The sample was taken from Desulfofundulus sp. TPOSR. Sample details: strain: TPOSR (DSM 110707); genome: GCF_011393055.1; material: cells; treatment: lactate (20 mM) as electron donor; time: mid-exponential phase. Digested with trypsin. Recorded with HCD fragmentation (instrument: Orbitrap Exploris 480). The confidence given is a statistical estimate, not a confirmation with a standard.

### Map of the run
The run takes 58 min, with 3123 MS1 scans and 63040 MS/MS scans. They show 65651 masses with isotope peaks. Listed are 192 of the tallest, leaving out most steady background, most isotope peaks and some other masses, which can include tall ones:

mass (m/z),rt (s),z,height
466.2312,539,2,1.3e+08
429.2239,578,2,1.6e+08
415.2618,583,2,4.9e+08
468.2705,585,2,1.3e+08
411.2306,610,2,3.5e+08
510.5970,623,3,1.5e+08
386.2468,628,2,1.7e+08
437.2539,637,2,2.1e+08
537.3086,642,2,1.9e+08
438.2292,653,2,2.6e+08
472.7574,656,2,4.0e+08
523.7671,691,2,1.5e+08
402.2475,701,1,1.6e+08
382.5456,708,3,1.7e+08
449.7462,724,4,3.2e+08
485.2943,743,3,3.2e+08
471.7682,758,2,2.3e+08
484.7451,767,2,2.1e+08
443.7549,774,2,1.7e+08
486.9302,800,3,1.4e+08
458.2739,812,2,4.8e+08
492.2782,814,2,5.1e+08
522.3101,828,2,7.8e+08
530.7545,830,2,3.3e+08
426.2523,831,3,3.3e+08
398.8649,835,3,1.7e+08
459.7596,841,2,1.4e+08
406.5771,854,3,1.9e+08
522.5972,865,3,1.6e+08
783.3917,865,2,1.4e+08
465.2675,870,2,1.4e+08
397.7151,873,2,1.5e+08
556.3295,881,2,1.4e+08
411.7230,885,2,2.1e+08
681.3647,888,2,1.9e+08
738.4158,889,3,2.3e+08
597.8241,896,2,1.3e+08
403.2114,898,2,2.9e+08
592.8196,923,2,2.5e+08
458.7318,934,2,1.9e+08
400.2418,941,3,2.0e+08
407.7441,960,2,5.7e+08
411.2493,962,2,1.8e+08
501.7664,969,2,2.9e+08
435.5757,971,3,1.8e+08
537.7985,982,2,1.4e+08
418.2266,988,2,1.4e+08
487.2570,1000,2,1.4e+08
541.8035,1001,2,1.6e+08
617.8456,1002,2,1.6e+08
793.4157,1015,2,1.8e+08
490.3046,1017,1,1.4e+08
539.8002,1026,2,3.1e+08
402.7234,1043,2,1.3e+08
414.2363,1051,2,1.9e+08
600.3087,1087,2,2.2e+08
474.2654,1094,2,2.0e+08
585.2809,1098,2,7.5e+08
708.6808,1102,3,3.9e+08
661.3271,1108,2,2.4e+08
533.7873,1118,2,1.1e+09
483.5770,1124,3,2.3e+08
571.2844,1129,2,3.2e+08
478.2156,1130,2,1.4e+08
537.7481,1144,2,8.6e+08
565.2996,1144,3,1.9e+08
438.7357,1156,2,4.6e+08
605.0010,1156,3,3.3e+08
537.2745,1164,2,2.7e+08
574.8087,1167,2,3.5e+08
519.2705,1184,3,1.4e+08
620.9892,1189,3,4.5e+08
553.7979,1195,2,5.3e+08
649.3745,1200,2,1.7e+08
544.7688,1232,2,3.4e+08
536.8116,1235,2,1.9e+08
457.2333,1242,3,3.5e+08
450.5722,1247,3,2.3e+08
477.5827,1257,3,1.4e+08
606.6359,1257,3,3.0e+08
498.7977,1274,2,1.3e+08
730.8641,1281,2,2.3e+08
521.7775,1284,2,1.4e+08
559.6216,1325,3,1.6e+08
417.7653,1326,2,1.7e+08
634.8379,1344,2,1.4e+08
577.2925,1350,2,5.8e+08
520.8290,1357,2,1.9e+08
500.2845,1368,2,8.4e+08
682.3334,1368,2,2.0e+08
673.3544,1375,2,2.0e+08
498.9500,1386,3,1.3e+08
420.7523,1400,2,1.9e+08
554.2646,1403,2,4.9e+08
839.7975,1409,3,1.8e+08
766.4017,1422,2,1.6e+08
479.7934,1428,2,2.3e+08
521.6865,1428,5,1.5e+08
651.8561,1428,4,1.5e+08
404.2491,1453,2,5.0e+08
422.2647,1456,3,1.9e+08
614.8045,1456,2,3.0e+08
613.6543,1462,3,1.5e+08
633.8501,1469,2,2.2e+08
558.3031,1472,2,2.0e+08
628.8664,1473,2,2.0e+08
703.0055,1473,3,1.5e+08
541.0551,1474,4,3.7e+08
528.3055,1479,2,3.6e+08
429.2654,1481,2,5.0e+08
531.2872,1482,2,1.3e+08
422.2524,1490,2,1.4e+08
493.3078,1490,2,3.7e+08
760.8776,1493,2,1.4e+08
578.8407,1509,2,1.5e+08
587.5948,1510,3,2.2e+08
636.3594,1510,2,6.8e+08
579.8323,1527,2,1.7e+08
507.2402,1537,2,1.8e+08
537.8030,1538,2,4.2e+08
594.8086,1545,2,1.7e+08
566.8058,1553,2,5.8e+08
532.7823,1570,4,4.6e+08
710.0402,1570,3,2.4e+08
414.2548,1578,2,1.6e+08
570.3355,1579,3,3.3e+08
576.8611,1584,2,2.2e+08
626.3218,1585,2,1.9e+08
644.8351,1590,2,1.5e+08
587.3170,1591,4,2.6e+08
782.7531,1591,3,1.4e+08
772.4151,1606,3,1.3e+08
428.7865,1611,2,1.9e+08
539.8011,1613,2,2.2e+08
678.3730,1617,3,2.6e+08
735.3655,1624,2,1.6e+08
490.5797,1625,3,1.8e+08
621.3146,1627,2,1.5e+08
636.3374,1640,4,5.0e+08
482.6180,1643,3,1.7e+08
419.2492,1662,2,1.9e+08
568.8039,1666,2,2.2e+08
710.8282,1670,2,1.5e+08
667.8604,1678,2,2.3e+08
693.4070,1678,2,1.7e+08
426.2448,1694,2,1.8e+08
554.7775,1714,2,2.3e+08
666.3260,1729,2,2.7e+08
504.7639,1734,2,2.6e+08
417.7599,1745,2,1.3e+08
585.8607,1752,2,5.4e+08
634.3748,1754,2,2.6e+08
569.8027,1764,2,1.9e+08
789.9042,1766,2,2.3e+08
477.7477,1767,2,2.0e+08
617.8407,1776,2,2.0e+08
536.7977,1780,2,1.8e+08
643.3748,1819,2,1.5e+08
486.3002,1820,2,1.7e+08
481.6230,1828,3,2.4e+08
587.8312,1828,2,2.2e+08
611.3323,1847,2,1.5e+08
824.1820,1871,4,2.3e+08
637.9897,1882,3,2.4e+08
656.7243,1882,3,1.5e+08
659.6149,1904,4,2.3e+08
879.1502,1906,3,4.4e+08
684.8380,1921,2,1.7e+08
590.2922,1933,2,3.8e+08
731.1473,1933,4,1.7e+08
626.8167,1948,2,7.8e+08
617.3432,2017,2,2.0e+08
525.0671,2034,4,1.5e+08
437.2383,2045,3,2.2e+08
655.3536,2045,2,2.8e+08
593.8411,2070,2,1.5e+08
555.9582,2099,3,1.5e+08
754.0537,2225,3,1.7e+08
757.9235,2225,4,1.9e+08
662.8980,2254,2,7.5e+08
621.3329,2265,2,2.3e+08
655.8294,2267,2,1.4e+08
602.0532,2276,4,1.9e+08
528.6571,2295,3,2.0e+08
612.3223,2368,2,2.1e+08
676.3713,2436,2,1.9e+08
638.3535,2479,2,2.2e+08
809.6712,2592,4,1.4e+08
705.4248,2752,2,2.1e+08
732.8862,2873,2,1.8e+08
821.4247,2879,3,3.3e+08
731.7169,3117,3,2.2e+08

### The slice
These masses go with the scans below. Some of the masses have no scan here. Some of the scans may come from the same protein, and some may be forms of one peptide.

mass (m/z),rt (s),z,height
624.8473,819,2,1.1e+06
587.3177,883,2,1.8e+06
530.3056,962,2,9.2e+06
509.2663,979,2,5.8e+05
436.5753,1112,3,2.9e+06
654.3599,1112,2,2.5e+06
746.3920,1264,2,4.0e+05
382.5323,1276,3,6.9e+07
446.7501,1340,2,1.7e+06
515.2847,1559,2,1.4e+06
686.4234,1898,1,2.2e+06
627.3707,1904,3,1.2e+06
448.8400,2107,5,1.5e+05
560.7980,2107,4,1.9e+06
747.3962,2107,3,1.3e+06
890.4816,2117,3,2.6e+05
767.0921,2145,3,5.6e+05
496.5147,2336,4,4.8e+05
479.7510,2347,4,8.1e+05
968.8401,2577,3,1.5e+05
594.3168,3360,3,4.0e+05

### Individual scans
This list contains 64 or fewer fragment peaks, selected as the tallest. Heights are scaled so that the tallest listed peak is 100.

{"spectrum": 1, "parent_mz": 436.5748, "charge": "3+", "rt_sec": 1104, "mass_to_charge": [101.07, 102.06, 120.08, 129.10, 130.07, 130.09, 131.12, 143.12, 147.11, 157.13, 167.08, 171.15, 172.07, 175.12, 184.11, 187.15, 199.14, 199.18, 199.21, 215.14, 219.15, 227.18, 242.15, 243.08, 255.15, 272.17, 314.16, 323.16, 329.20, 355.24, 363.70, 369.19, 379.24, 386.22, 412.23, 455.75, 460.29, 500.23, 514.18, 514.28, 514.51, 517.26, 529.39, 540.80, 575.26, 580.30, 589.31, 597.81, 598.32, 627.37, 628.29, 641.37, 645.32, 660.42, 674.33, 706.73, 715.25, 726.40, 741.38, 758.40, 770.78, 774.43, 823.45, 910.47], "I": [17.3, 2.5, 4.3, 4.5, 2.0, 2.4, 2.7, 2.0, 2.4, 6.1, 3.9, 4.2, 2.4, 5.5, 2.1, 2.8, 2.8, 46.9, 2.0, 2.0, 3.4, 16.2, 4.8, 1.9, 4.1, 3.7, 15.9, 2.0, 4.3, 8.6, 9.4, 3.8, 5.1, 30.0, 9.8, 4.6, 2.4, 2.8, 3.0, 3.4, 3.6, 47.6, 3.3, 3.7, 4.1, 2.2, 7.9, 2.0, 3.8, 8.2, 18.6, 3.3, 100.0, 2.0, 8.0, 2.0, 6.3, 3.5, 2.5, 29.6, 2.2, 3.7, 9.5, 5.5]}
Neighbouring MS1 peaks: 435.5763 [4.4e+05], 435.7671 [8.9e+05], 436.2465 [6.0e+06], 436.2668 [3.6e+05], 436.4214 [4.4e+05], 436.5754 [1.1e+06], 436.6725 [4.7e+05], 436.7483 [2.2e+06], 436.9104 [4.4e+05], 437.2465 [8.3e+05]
Best hit: INGLSPHEITAR, probability 0.90
Protein: Branched-chain amino acid transport system ATP-binding protein (SAMN02745219_00109, A0A1M6AEB3, Desulfofundulus thermosubterraneus)
Fragment annotation:
- 175.12: y(1)
- 460.29: y(4)
- 726.40: y(6)
- 363.70: y(6)^2
- 823.45: y(7)
- 412.23: y(7)^2
- 910.47: y(8)
- 455.75: y(8)^2
- 540.80: y(10)^2
- 597.81: y(11)^2
- 329.20: y(3)-H2O
- 589.31: y(11)-NH3^2
- 102.06: Imm-E

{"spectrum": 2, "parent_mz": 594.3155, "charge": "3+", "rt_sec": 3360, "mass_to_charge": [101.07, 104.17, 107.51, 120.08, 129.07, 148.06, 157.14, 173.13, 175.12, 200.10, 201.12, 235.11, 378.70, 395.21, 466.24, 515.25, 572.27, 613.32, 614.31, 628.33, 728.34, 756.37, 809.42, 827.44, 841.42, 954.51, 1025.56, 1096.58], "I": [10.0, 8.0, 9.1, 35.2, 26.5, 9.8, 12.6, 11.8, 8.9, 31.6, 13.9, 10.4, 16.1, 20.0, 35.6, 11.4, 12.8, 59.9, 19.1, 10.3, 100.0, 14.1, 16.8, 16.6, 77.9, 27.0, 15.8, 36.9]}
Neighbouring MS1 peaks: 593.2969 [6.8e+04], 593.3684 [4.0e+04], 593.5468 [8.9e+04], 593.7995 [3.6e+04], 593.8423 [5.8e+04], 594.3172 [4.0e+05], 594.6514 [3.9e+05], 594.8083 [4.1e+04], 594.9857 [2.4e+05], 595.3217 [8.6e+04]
Best hit: GAALGDSIAAILDFAGYR, probability 0.99
Protein: Arginine--tRNA ligase (argS, A0A1M6KBN1, Desulfofundulus thermosubterraneus)
Fragment annotation:
- 175.12: y(1)
- 395.21: y(3)
- 466.24: y(4)
- 613.32: y(5)
- 728.34: y(6)
- 841.42: y(7)
- 954.51: y(8)
- 1025.56: y(9)
- 1096.58: y(10)
- 129.07: b(2)
- 200.10: b(3)
- 572.27: b(7)
- 827.44: b(10)
- 809.42: b(10)-H2O
- 101.07: a(2)
- 173.13: int. SI-CO
- 201.12: int. SI
- 120.08: Imm-F

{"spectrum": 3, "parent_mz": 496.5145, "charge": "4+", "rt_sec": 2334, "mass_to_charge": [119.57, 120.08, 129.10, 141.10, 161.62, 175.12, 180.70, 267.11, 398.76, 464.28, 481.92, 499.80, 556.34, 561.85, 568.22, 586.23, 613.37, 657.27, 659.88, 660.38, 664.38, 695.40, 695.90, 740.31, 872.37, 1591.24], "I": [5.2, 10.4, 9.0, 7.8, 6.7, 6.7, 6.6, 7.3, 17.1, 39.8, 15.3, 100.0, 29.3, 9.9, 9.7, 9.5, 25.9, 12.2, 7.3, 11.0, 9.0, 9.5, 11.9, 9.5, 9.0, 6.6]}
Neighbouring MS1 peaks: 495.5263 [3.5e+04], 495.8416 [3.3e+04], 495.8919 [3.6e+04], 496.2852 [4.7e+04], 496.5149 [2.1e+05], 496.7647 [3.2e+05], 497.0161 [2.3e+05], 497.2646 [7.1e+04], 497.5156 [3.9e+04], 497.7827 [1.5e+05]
Best hit: EHGDFATNLAMLLARPAR, probability 0.99
Protein: Arginine--tRNA ligase (argS, A0A1M6KBN1, Desulfofundulus thermosubterraneus)
Fragment annotation:
- 175.12: y(1)
- 398.76: y(7)^2
- 464.28: y(8)^2
- 499.80: y(9)^2
- 556.34: y(10)^2
- 613.37: y(11)^2
- 267.11: b(2)
- 586.23: b(5)
- 657.27: b(6)
- 568.22: b(5)-H2O
- 740.31: b(7)-H2O
- 120.08: Imm-F

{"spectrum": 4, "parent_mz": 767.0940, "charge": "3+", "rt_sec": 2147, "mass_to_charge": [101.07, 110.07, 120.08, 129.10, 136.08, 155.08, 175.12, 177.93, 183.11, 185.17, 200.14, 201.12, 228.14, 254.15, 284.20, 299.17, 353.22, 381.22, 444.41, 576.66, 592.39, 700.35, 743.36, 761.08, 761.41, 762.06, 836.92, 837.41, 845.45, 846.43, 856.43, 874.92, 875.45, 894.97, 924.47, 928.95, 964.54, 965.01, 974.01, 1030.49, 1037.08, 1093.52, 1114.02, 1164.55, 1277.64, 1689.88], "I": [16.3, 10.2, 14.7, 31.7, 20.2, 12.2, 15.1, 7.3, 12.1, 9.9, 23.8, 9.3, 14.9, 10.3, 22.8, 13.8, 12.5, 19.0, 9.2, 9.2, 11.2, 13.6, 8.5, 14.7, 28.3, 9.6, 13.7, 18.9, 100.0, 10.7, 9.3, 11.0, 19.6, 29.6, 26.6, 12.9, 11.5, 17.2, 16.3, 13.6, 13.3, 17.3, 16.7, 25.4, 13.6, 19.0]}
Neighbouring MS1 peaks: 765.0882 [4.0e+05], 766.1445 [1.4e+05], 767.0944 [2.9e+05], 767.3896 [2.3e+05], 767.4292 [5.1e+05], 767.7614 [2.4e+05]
Best hit: QVAVLVPTTILAQQHYNTFR, probability 0.99
Protein: Transcription-repair-coupling factor (mfd, A0A1M6CV86, Desulfofundulus thermosubterraneus)
Fragment annotation:
- 175.12: y(1)
- 700.35: y(5)
- 837.41: y(6)
- 1093.52: y(8)
- 1164.55: y(9)
- 1277.64: y(10)
- 1689.88: y(14)
- 845.45: y(14)^2
- 894.97: y(15)^2
- 228.14: b(2)
- 299.17: b(3)
- 836.92: y(14)-NH3^2
- 381.22: b(4)-NH3
- 592.39: b(6)-H2O
- 101.07: a(1)
- 200.14: a(2)
- 761.41: precursor-NH3^3
- 284.20: int. AVL
- 110.07: Imm-H
- 120.08: Imm-F
- 136.08: Imm-Y

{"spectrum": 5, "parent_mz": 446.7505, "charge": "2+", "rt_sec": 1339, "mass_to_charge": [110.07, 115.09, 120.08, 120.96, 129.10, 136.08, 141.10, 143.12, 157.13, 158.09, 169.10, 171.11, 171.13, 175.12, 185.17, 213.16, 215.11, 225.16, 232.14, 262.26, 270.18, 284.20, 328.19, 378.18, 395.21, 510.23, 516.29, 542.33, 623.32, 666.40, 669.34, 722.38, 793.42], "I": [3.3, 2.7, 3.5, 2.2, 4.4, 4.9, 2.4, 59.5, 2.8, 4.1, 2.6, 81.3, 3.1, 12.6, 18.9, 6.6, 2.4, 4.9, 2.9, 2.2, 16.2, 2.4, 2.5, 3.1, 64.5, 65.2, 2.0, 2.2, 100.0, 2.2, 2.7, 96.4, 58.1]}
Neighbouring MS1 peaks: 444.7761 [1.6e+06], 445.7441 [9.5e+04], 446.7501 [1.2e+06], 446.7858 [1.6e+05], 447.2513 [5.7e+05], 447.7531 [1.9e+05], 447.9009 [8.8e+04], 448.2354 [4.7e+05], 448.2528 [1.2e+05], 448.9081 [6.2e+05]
Best hit: VAVLDYGR, probability 0.99
Protein: Branched-chain amino acid transport system ATP-binding protein (SAMN02745219_00109, A0A1M6AEB3, Desulfofundulus thermosubterraneus)
Fragment annotation:
- 175.12: y(1)
- 232.14: y(2)
- 395.21: y(3)
- 510.23: y(4)
- 623.32: y(5)
- 722.38: y(6)
- 793.42: y(7)
- 171.11: b(2)
- 270.18: b(3)
- 158.09: y(1)-NH3
- 215.11: y(2)-NH3
- 378.18: y(3)-NH3
- 143.12: a(2)
- 185.17: int. VL-CO
- 213.16: int. VL
- 284.20: int. AVL
- 328.19: int. VLD
- 136.08: Imm-Y

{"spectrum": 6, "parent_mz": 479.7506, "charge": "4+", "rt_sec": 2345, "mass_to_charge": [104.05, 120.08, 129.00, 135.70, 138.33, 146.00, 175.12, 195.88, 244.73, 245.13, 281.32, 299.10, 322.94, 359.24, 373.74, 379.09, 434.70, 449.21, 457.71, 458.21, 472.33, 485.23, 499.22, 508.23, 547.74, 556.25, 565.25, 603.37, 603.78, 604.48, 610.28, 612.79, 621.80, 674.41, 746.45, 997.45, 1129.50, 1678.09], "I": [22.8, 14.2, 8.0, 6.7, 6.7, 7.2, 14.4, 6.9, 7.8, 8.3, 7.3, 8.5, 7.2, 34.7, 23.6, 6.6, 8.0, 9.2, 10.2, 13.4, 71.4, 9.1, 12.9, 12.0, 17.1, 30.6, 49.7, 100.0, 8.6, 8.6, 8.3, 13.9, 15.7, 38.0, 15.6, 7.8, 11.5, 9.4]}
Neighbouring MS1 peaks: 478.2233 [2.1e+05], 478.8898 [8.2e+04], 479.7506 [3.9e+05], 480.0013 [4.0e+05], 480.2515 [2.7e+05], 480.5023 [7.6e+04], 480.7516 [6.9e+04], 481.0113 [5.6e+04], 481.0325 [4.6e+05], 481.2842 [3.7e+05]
Best hit: EKEHGDFATNLAMLLAR, probability 0.99
Protein: Arginine--tRNA ligase (argS, A0A1M6KBN1, Desulfofundulus thermosubterraneus)
Fragment annotation:
- 175.12: y(1)
- 359.24: y(3)
- 472.33: y(4)
- 603.37: y(5)
- 674.41: y(6)
- 457.71: b(8)^2
- 508.23: b(9)^2
- 1129.50: b(10)
- 565.25: b(10)^2
- 621.80: b(11)^2
- 997.45: b(9)-H2O
- 499.22: b(9)-H2O^2
- 556.25: b(10)-H2O^2
- 612.79: b(11)-H2O^2
- 245.13: int. ML
- 104.05: Imm-M
- 120.08: Imm-F

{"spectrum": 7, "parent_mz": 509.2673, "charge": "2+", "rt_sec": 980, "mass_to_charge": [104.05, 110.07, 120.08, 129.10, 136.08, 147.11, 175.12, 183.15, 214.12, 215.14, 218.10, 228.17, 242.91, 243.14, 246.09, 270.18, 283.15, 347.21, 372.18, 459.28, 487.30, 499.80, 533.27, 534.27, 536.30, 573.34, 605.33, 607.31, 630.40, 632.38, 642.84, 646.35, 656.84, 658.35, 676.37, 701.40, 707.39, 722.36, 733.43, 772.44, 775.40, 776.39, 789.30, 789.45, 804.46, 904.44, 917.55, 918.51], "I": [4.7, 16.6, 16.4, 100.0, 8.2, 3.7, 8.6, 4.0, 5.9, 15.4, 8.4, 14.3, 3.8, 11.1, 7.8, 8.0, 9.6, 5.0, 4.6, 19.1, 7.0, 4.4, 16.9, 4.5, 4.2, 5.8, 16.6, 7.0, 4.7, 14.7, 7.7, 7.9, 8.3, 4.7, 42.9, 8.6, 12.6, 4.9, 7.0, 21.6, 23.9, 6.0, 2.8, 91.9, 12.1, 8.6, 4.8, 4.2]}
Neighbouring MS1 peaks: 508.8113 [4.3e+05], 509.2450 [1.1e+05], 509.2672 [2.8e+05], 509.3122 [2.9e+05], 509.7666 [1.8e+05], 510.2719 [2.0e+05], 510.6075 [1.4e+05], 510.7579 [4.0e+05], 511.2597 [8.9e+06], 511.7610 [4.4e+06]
Best hit: LEELGETAR, probability 0.99
Protein: Transcription-repair-coupling factor (mfd, A0A1M6CV86, Desulfofundulus thermosubterraneus)
Fragment annotation:
- 175.12: y(1)
- 347.21: y(3)
- 533.27: y(5)
- 646.35: y(6)
- 775.40: y(7)
- 904.44: y(8)
- 243.14: b(2)
- 372.18: b(3)
- 215.14: a(2)

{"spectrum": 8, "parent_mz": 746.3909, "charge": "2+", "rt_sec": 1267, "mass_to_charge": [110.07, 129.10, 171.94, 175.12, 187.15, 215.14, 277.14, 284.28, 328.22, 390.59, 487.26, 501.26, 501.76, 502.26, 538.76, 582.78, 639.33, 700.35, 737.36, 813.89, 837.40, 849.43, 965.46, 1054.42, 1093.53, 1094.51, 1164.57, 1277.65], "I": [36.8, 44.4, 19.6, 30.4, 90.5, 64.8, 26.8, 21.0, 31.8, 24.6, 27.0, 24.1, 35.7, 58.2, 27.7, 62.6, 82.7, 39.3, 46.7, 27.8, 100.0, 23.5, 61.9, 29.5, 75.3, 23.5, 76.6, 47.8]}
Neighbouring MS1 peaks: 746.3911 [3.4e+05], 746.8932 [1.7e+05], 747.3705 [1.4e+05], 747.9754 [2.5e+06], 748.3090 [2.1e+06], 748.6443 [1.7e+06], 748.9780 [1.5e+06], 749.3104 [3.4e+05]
Relative to scan 4, the neutral mass is about 807.49 Da lighter. The peaks in common include scan 4's y(1), y(5), y(6), y(8), y(9) and y(10).
Best hit: TILAQQHYNTFR, probability 0.99
Protein: Transcription-repair-coupling factor (mfd, A0A1M6CV86, Desulfofundulus thermosubterraneus)
Fragment annotation:
- 175.12: y(1)
- 700.35: y(5)
- 837.40: y(6)
- 965.46: y(7)
- 1093.53: y(8)
- 1164.57: y(9)
- 582.78: y(9)^2
- 1277.65: y(10)
- 639.33: y(10)^2
- 215.14: b(2)
- 328.22: b(3)
- 538.76: y(8)-NH3^2
- 187.15: a(2)
- 110.07: Imm-H

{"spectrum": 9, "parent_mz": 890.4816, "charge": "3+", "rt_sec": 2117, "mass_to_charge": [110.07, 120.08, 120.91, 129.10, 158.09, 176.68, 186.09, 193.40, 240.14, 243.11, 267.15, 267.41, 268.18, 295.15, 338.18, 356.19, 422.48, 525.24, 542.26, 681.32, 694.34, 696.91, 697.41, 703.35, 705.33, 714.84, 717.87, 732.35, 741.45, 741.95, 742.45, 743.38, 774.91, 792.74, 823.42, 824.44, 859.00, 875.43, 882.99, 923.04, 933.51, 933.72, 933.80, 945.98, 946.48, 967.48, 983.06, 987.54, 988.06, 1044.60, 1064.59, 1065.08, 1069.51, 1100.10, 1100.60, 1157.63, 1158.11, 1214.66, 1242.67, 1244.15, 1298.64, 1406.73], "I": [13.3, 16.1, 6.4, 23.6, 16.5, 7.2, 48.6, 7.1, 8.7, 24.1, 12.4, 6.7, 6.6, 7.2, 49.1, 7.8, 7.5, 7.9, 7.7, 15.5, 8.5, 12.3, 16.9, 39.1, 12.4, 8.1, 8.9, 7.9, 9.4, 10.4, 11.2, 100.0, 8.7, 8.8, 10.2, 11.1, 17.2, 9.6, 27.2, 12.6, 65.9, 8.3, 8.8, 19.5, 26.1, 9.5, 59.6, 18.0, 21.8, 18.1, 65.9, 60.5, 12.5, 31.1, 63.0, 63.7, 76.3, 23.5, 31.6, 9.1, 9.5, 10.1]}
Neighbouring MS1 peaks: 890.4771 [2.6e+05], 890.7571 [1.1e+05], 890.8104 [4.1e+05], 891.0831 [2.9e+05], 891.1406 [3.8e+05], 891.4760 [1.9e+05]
Best hit: NAGLDAYVTGSLDRPVTPGNIALAAGR, probability 0.90
Protein: Transcription-repair-coupling factor (mfd, A0A1M6CV86, Desulfofundulus thermosubterraneus)
Fragment annotation:
- 696.91: y(14)^2
- 882.99: y(18)^2
- 933.51: y(19)^2
- 983.06: y(20)^2
- 1064.59: y(21)^2
- 1100.10: y(22)^2
- 1157.63: y(23)^2
- 1242.67: y(25)^2
- 186.09: b(2)
- 243.11: b(3)
- 356.19: b(4)
- 542.26: b(6)
- 705.33: b(7)
- 338.18: b(4)-H2O
- 525.24: b(6)-NH3
- 158.09: a(2)
- 697.41: y(14)^2 13C
- 1100.60: y(22)^2 13C

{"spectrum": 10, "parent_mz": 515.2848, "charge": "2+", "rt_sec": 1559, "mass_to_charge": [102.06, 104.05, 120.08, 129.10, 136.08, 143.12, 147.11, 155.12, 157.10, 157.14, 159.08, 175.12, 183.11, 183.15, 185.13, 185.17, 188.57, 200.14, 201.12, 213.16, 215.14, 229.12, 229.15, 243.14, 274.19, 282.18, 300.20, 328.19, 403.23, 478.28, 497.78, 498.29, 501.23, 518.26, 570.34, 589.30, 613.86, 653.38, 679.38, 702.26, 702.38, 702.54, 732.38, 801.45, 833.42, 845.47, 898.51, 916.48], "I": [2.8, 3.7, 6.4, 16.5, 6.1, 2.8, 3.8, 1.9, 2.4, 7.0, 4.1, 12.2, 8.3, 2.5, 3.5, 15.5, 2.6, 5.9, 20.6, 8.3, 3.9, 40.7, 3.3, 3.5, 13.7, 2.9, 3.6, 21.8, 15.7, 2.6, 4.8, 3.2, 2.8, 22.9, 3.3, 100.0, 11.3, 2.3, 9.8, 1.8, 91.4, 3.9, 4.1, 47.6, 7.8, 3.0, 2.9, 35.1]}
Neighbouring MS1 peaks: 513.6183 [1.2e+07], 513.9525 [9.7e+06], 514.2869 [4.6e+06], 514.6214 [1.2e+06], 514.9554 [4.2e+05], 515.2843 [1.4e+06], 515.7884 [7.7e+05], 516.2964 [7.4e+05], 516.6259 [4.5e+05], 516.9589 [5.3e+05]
Best hit: LDVLADEVR, probability 0.99
Protein: Transcription-repair-coupling factor (mfd, A0A1M6CV86, Desulfofundulus thermosubterraneus)
Fragment annotation:
- 175.12: y(1)
- 274.19: y(2)
- 403.23: y(3)
- 518.26: y(4)
- 589.30: y(5)
- 702.38: y(6)
- 801.45: y(7)
- 916.48: y(8)
- 229.12: b(2)
- 328.19: b(3)
- 501.23: y(4)-NH3
- 201.12: a(2)
- 300.20: a(3)
- 157.14: int. LA-CO
- 185.13: int. LA
- 185.17: int. VL-CO
- 213.16: int. VL
- 102.06: Imm-E

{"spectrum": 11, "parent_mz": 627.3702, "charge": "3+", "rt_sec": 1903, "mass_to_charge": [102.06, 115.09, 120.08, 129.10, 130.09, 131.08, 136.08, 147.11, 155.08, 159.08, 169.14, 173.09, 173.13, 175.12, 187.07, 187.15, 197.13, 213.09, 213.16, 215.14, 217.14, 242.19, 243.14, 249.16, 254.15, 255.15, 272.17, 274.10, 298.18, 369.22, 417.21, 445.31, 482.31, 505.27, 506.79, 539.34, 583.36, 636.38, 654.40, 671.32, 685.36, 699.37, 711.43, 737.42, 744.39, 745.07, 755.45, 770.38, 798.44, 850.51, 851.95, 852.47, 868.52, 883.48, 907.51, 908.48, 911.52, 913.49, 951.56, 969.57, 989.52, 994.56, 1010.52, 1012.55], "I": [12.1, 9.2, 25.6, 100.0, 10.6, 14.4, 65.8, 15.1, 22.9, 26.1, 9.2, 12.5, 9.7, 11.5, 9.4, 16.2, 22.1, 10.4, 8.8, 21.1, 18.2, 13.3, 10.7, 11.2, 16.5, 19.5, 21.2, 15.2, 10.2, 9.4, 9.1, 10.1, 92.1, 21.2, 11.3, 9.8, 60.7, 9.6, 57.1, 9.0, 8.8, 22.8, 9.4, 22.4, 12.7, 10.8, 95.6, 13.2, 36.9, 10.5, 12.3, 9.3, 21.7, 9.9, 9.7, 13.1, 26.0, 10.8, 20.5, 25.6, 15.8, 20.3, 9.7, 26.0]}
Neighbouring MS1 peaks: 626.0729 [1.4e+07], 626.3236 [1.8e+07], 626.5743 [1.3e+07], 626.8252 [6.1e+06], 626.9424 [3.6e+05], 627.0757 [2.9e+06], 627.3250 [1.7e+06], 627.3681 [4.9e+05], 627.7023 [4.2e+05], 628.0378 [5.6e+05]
Best hit: LKQDVDVLTLTATPIPR, probability 0.99
Protein: Transcription-repair-coupling factor (mfd, A0A1M6CV86, Desulfofundulus thermosubterraneus)
Fragment annotation:
- 175.12: y(1)
- 272.17: y(2)
- 482.31: y(4)
- 583.36: y(5)
- 654.40: y(6)
- 755.45: y(7)
- 868.52: y(8)
- 969.57: y(9)
- 242.19: b(2)
- 699.37: b(6)
- 798.44: b(7)
- 911.52: b(8)
- 506.79: b(9)^2
- 255.15: y(2)-NH3
- 636.38: y(6)-H2O
- 737.42: y(7)-H2O
- 369.22: y(7)-H2O^2
- 850.51: y(8)-H2O
- 951.56: y(9)-H2O
- 994.56: b(9)-H2O
- 155.08: int. TA-H2O
- 173.09: int. TA
- 187.15: int. LT-CO
- 197.13: int. LT-H2O
- 213.16: int. VL
- 215.14: int. LT

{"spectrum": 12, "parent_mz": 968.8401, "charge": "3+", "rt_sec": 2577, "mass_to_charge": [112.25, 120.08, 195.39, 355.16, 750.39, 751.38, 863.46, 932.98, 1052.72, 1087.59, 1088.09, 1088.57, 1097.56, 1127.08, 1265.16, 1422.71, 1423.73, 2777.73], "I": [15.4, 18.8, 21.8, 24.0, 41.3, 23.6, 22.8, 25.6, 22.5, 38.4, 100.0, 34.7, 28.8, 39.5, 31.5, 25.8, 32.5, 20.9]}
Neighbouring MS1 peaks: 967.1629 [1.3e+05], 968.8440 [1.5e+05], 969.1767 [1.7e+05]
Best hit: GEAPEKVVETSIELPVEAYIPDTYVR, probability 0.60 / another sequence or form, probability 0.40
Protein: a variant or close relative of Transcription-repair-coupling factor (mfd, A0A1M6CV86, Desulfofundulus thermosubterraneus), if the peptide is right
Fragment annotation:
- 750.39: y(6)
- 863.46: y(7)
- 1097.56: y(9)
- 1422.71: y(12)
- 932.98: y(16)^2
- 355.16: b(4)
- 1088.57: y(19)-H2O^2

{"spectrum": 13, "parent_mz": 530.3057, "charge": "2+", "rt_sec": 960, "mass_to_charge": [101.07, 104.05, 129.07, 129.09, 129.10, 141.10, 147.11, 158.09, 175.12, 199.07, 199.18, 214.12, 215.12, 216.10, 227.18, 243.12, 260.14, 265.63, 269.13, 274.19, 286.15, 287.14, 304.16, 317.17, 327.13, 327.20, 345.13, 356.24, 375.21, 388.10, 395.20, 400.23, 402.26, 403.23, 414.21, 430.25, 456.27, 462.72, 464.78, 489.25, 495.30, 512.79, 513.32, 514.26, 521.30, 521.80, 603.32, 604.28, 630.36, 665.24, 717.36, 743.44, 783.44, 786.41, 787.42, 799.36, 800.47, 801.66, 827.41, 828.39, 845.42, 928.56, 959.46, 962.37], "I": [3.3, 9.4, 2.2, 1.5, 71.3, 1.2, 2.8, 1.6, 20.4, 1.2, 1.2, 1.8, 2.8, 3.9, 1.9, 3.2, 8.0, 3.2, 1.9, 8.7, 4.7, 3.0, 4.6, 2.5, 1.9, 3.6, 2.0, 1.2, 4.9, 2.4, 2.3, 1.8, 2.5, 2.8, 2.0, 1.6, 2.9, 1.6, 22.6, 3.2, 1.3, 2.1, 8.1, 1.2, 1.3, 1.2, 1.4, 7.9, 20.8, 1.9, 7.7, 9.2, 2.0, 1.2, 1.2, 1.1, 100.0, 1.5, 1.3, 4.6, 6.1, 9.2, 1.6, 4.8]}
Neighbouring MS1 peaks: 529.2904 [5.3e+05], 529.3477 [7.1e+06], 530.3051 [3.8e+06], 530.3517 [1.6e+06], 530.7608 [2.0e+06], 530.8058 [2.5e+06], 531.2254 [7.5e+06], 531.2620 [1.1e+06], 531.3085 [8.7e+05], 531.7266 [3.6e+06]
Best hit: MKGIVQEVR, probability 0.50 / MKGLVQEVR, probability 0.50
Protein: Arginine--tRNA ligase (argS, A0A1M6KBN1, Desulfofundulus thermosubterraneus)
Fragment annotation for the first candidate:
- 175.12: y(1)
- 274.19: y(2)
- 403.23: y(3)
- 630.36: y(5)
- 743.44: y(6)
- 800.47: y(7)
- 928.56: y(8)
- 464.78: y(8)^2
- 260.14: b(2)
- 317.17: b(3)
- 430.25: b(4)
- 786.41: b(7)
- 158.09: y(1)-NH3
- 514.26: y(4)-NH3
- 783.44: y(7)-NH3
- 456.27: y(8)-NH3^2
- 243.12: b(2)-NH3
- 402.26: a(4)
- 521.30: precursor-H2O^2
- 521.80: precursor-NH3^2
- 101.07: Imm-Q
- 104.05: Imm-M

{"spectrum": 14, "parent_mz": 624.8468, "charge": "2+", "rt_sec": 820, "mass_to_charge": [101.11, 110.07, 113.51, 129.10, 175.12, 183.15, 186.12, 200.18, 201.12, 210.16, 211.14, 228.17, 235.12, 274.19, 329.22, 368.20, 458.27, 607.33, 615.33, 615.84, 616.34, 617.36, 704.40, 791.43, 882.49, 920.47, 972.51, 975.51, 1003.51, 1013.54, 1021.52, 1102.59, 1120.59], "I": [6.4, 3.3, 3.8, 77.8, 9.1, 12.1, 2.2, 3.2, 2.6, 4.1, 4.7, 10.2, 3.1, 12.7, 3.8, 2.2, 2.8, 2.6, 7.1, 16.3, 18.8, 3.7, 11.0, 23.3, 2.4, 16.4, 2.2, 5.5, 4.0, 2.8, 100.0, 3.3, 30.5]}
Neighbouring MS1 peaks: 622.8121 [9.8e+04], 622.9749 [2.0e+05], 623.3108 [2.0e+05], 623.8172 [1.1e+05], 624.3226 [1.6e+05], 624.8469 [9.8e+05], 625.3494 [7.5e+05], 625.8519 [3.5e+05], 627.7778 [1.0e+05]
Best hit: KVTESSTLEVR, probability 0.99
Protein: Transcription-repair-coupling factor (mfd, A0A1M6CV86, Desulfofundulus thermosubterraneus)
Fragment annotation:
- 175.12: y(1)
- 274.19: y(2)
- 617.36: y(5)
- 704.40: y(6)
- 791.43: y(7)
- 920.47: y(8)
- 1021.52: y(9)
- 1120.59: y(10)
- 228.17: b(2)
- 329.22: b(3)
- 458.27: b(4)
- 975.51: b(9)
- 1003.51: y(9)-H2O
- 1102.59: y(10)-H2O
- 210.16: b(2)-H2O
- 211.14: b(2)-NH3
- 101.11: a(1)
- 200.18: a(2)
- 615.84: precursor-H2O^2
- 616.34: precursor-NH3^2
- 201.12: int. VT

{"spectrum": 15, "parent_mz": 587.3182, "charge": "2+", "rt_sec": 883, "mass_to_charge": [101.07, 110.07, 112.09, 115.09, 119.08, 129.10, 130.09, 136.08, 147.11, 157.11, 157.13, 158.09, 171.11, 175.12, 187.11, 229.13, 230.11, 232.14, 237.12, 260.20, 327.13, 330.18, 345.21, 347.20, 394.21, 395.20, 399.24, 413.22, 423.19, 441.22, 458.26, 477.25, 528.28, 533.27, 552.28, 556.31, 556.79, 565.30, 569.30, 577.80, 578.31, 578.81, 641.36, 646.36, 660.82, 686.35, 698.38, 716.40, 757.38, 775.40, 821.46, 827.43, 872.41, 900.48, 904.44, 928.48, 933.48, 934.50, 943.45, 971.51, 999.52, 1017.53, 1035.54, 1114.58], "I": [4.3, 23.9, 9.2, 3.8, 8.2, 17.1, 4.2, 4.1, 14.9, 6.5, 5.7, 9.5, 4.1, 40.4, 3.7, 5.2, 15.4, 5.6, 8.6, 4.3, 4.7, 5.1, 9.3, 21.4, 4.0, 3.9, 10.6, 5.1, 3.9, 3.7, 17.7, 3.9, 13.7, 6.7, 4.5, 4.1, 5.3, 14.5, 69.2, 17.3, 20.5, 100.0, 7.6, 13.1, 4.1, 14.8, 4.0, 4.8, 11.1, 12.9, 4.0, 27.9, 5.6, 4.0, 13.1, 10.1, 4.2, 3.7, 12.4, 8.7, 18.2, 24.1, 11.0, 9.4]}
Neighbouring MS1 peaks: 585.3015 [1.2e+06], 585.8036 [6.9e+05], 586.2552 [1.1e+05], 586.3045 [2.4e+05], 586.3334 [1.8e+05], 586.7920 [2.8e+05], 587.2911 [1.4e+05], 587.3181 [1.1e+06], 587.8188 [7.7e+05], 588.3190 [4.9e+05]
Compared with scan 7, this peptide measures about 156.10 Da heavier. Recurring here: that scan's y(1), y(3), y(5), y(6), y(7) and y(8). Shifted by that mass: that scan's b(2) to 399.24 (b(3) here), b(3) to 528.28 (b(4) here).
Best hit: RLEELGETAR, probability 0.99
Protein: Transcription-repair-coupling factor (mfd, A0A1M6CV86, Desulfofundulus thermosubterraneus)
Fragment annotation:
- 175.12: y(1)
- 347.20: y(3)
- 533.27: y(5)
- 646.36: y(6)
- 775.40: y(7)
- 904.44: y(8)
- 1017.53: y(9)
- 399.24: b(3)
- 528.28: b(4)
- 641.36: b(5)
- 698.38: b(6)
- 827.43: b(7)
- 928.48: b(8)
- 999.52: b(9)
- 157.11: y(1)-H2O
- 158.09: y(1)-NH3
- 229.13: y(2)-NH3
- 330.18: y(3)-NH3
- 757.38: y(7)-H2O
- 900.48: a(8)
- 578.31: precursor-H2O^2
- 578.81: precursor-NH3^2
- 171.11: int. LG
- 112.09: Imm-R-NH3

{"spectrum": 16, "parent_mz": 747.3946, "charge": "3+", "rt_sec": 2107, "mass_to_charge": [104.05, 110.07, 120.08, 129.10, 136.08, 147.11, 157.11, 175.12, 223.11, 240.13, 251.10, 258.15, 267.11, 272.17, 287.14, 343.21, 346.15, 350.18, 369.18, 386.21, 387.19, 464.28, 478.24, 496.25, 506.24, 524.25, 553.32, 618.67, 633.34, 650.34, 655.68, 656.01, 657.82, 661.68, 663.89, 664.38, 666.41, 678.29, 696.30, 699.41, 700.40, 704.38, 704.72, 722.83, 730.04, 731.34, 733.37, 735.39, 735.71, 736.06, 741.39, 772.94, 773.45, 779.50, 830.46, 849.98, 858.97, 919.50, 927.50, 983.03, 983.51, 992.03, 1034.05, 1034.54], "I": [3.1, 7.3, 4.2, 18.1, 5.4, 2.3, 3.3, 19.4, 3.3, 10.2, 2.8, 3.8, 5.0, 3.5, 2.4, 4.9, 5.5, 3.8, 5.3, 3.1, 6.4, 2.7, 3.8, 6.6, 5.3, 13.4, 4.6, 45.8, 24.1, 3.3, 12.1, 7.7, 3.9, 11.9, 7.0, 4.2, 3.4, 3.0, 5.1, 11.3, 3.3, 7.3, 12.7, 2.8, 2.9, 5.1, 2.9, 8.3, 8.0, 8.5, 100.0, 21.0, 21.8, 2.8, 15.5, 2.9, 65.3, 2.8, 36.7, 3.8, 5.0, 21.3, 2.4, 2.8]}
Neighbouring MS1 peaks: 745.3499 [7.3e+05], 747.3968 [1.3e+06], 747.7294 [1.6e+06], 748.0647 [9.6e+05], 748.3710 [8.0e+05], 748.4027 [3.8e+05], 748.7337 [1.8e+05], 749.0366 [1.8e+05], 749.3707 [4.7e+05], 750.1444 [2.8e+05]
Relative to scan 3, this peptide measures about 257.13 Da heavier. The peaks in common include that scan's y(1) and y(8)^2. Moved by the same mass: that scan's b(2) to 524.25 (b(4) here).
Best hit: EKEHGDFATNLAMLLARPAR, probability 0.99
Protein: Arginine--tRNA ligase (argS, A0A1M6KBN1, Desulfofundulus thermosubterraneus)
Fragment annotation:
- 175.12: y(1)
- 343.21: y(3)
- 464.28: y(8)^2
- 663.89: y(12)^2
- 699.41: y(13)^2
- 772.94: y(14)^2
- 830.46: y(15)^2
- 858.97: y(16)^2
- 927.50: y(17)^2
- 618.67: y(17)^3
- 992.03: y(18)^2
- 661.68: y(18)^3
- 704.38: y(19)^3
- 258.15: b(2)
- 387.19: b(3)
- 524.25: b(4)
- 696.30: b(6)
- 722.83: b(13)^2
- 157.11: y(1)-H2O
- 553.32: y(5)-NH3
- 666.41: y(6)-NH3
- 779.50: y(7)-NH3
- 983.51: y(18)-NH3^2
- 240.13: b(2)-H2O
- 369.18: b(3)-H2O
- 506.24: b(4)-H2O
- 678.29: b(6)-H2O
- 496.25: a(4)
- 741.39: precursor-H2O^3
- 267.11: int. EH
- 287.14: int. ATN
- 104.05: Imm-M
- 110.07: Imm-H
- 120.08: Imm-F
- 704.72: y(19)^3 13C
- 773.45: y(14)^2 13C

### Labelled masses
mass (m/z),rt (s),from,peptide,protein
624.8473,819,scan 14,KVTESSTLEVR,mfd
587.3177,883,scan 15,RLEELGETAR,mfd
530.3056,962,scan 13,MKGIVQEVR (I or L uncertain),argS
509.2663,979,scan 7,LEELGETAR,mfd
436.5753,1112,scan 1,INGLSPHEITAR,Branched-chain amino acid transport system ATP-binding protein (A0A1M6AEB3)
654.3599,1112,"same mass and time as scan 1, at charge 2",INGLSPHEITAR,Branched-chain amino acid transport system ATP-binding protein (A0A1M6AEB3)
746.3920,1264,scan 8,TILAQQHYNTFR,mfd
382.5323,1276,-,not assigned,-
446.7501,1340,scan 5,VAVLDYGR,Branched-chain amino acid transport system ATP-binding protein (A0A1M6AEB3)
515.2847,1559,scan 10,LDVLADEVR,mfd
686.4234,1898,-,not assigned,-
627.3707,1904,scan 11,LKQDVDVLTLTATPIPR,mfd
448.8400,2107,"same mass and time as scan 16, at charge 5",EKEHGDFATNLAMLLARPAR,argS
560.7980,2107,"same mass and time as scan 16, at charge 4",EKEHGDFATNLAMLLARPAR,argS
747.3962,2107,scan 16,EKEHGDFATNLAMLLARPAR,argS
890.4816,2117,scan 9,NAGLDAYVTGSLDRPVTPGNIALAAGR,mfd
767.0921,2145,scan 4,QVAVLVPTTILAQQHYNTFR,mfd
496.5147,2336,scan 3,EHGDFATNLAMLLARPAR,argS
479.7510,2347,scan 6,EKEHGDFATNLAMLLAR,argS
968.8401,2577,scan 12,GEAPEKVVETSIELPVEAYIPDTYVR (uncertain),"a variant or close relative of mfd, if the peptide is right"
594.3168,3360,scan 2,GAALGDSIAAILDFAGYR,argS

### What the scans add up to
- Scans 1 and 5: 2 peptides of Branched-chain amino acid transport system ATP-binding protein (SAMN02745219_00109, A0A1M6AEB3, Desulfofundulus thermosubterraneus). These scans cover residues 68-79 and 222-229 of its 254 residues.
- Scans 2, 3, 6, 13 and 16: 5 peptides of Arginine--tRNA ligase (argS, A0A1M6KBN1, Desulfofundulus thermosubterraneus). These scans cover residues 1-9, 44-63 and 149-166 of its 558 residues.
- Scans 4, 7, 8, 9, 10, 11, 14 and 15: 8 peptides of Transcription-repair-coupling factor (mfd, A0A1M6CV86, Desulfofundulus thermosubterraneus). These scans cover residues 253-263, 265-274, 398-406, 434-460, 679-698 and 773-789 of its 1179 residues. Scan 12 may belong here too.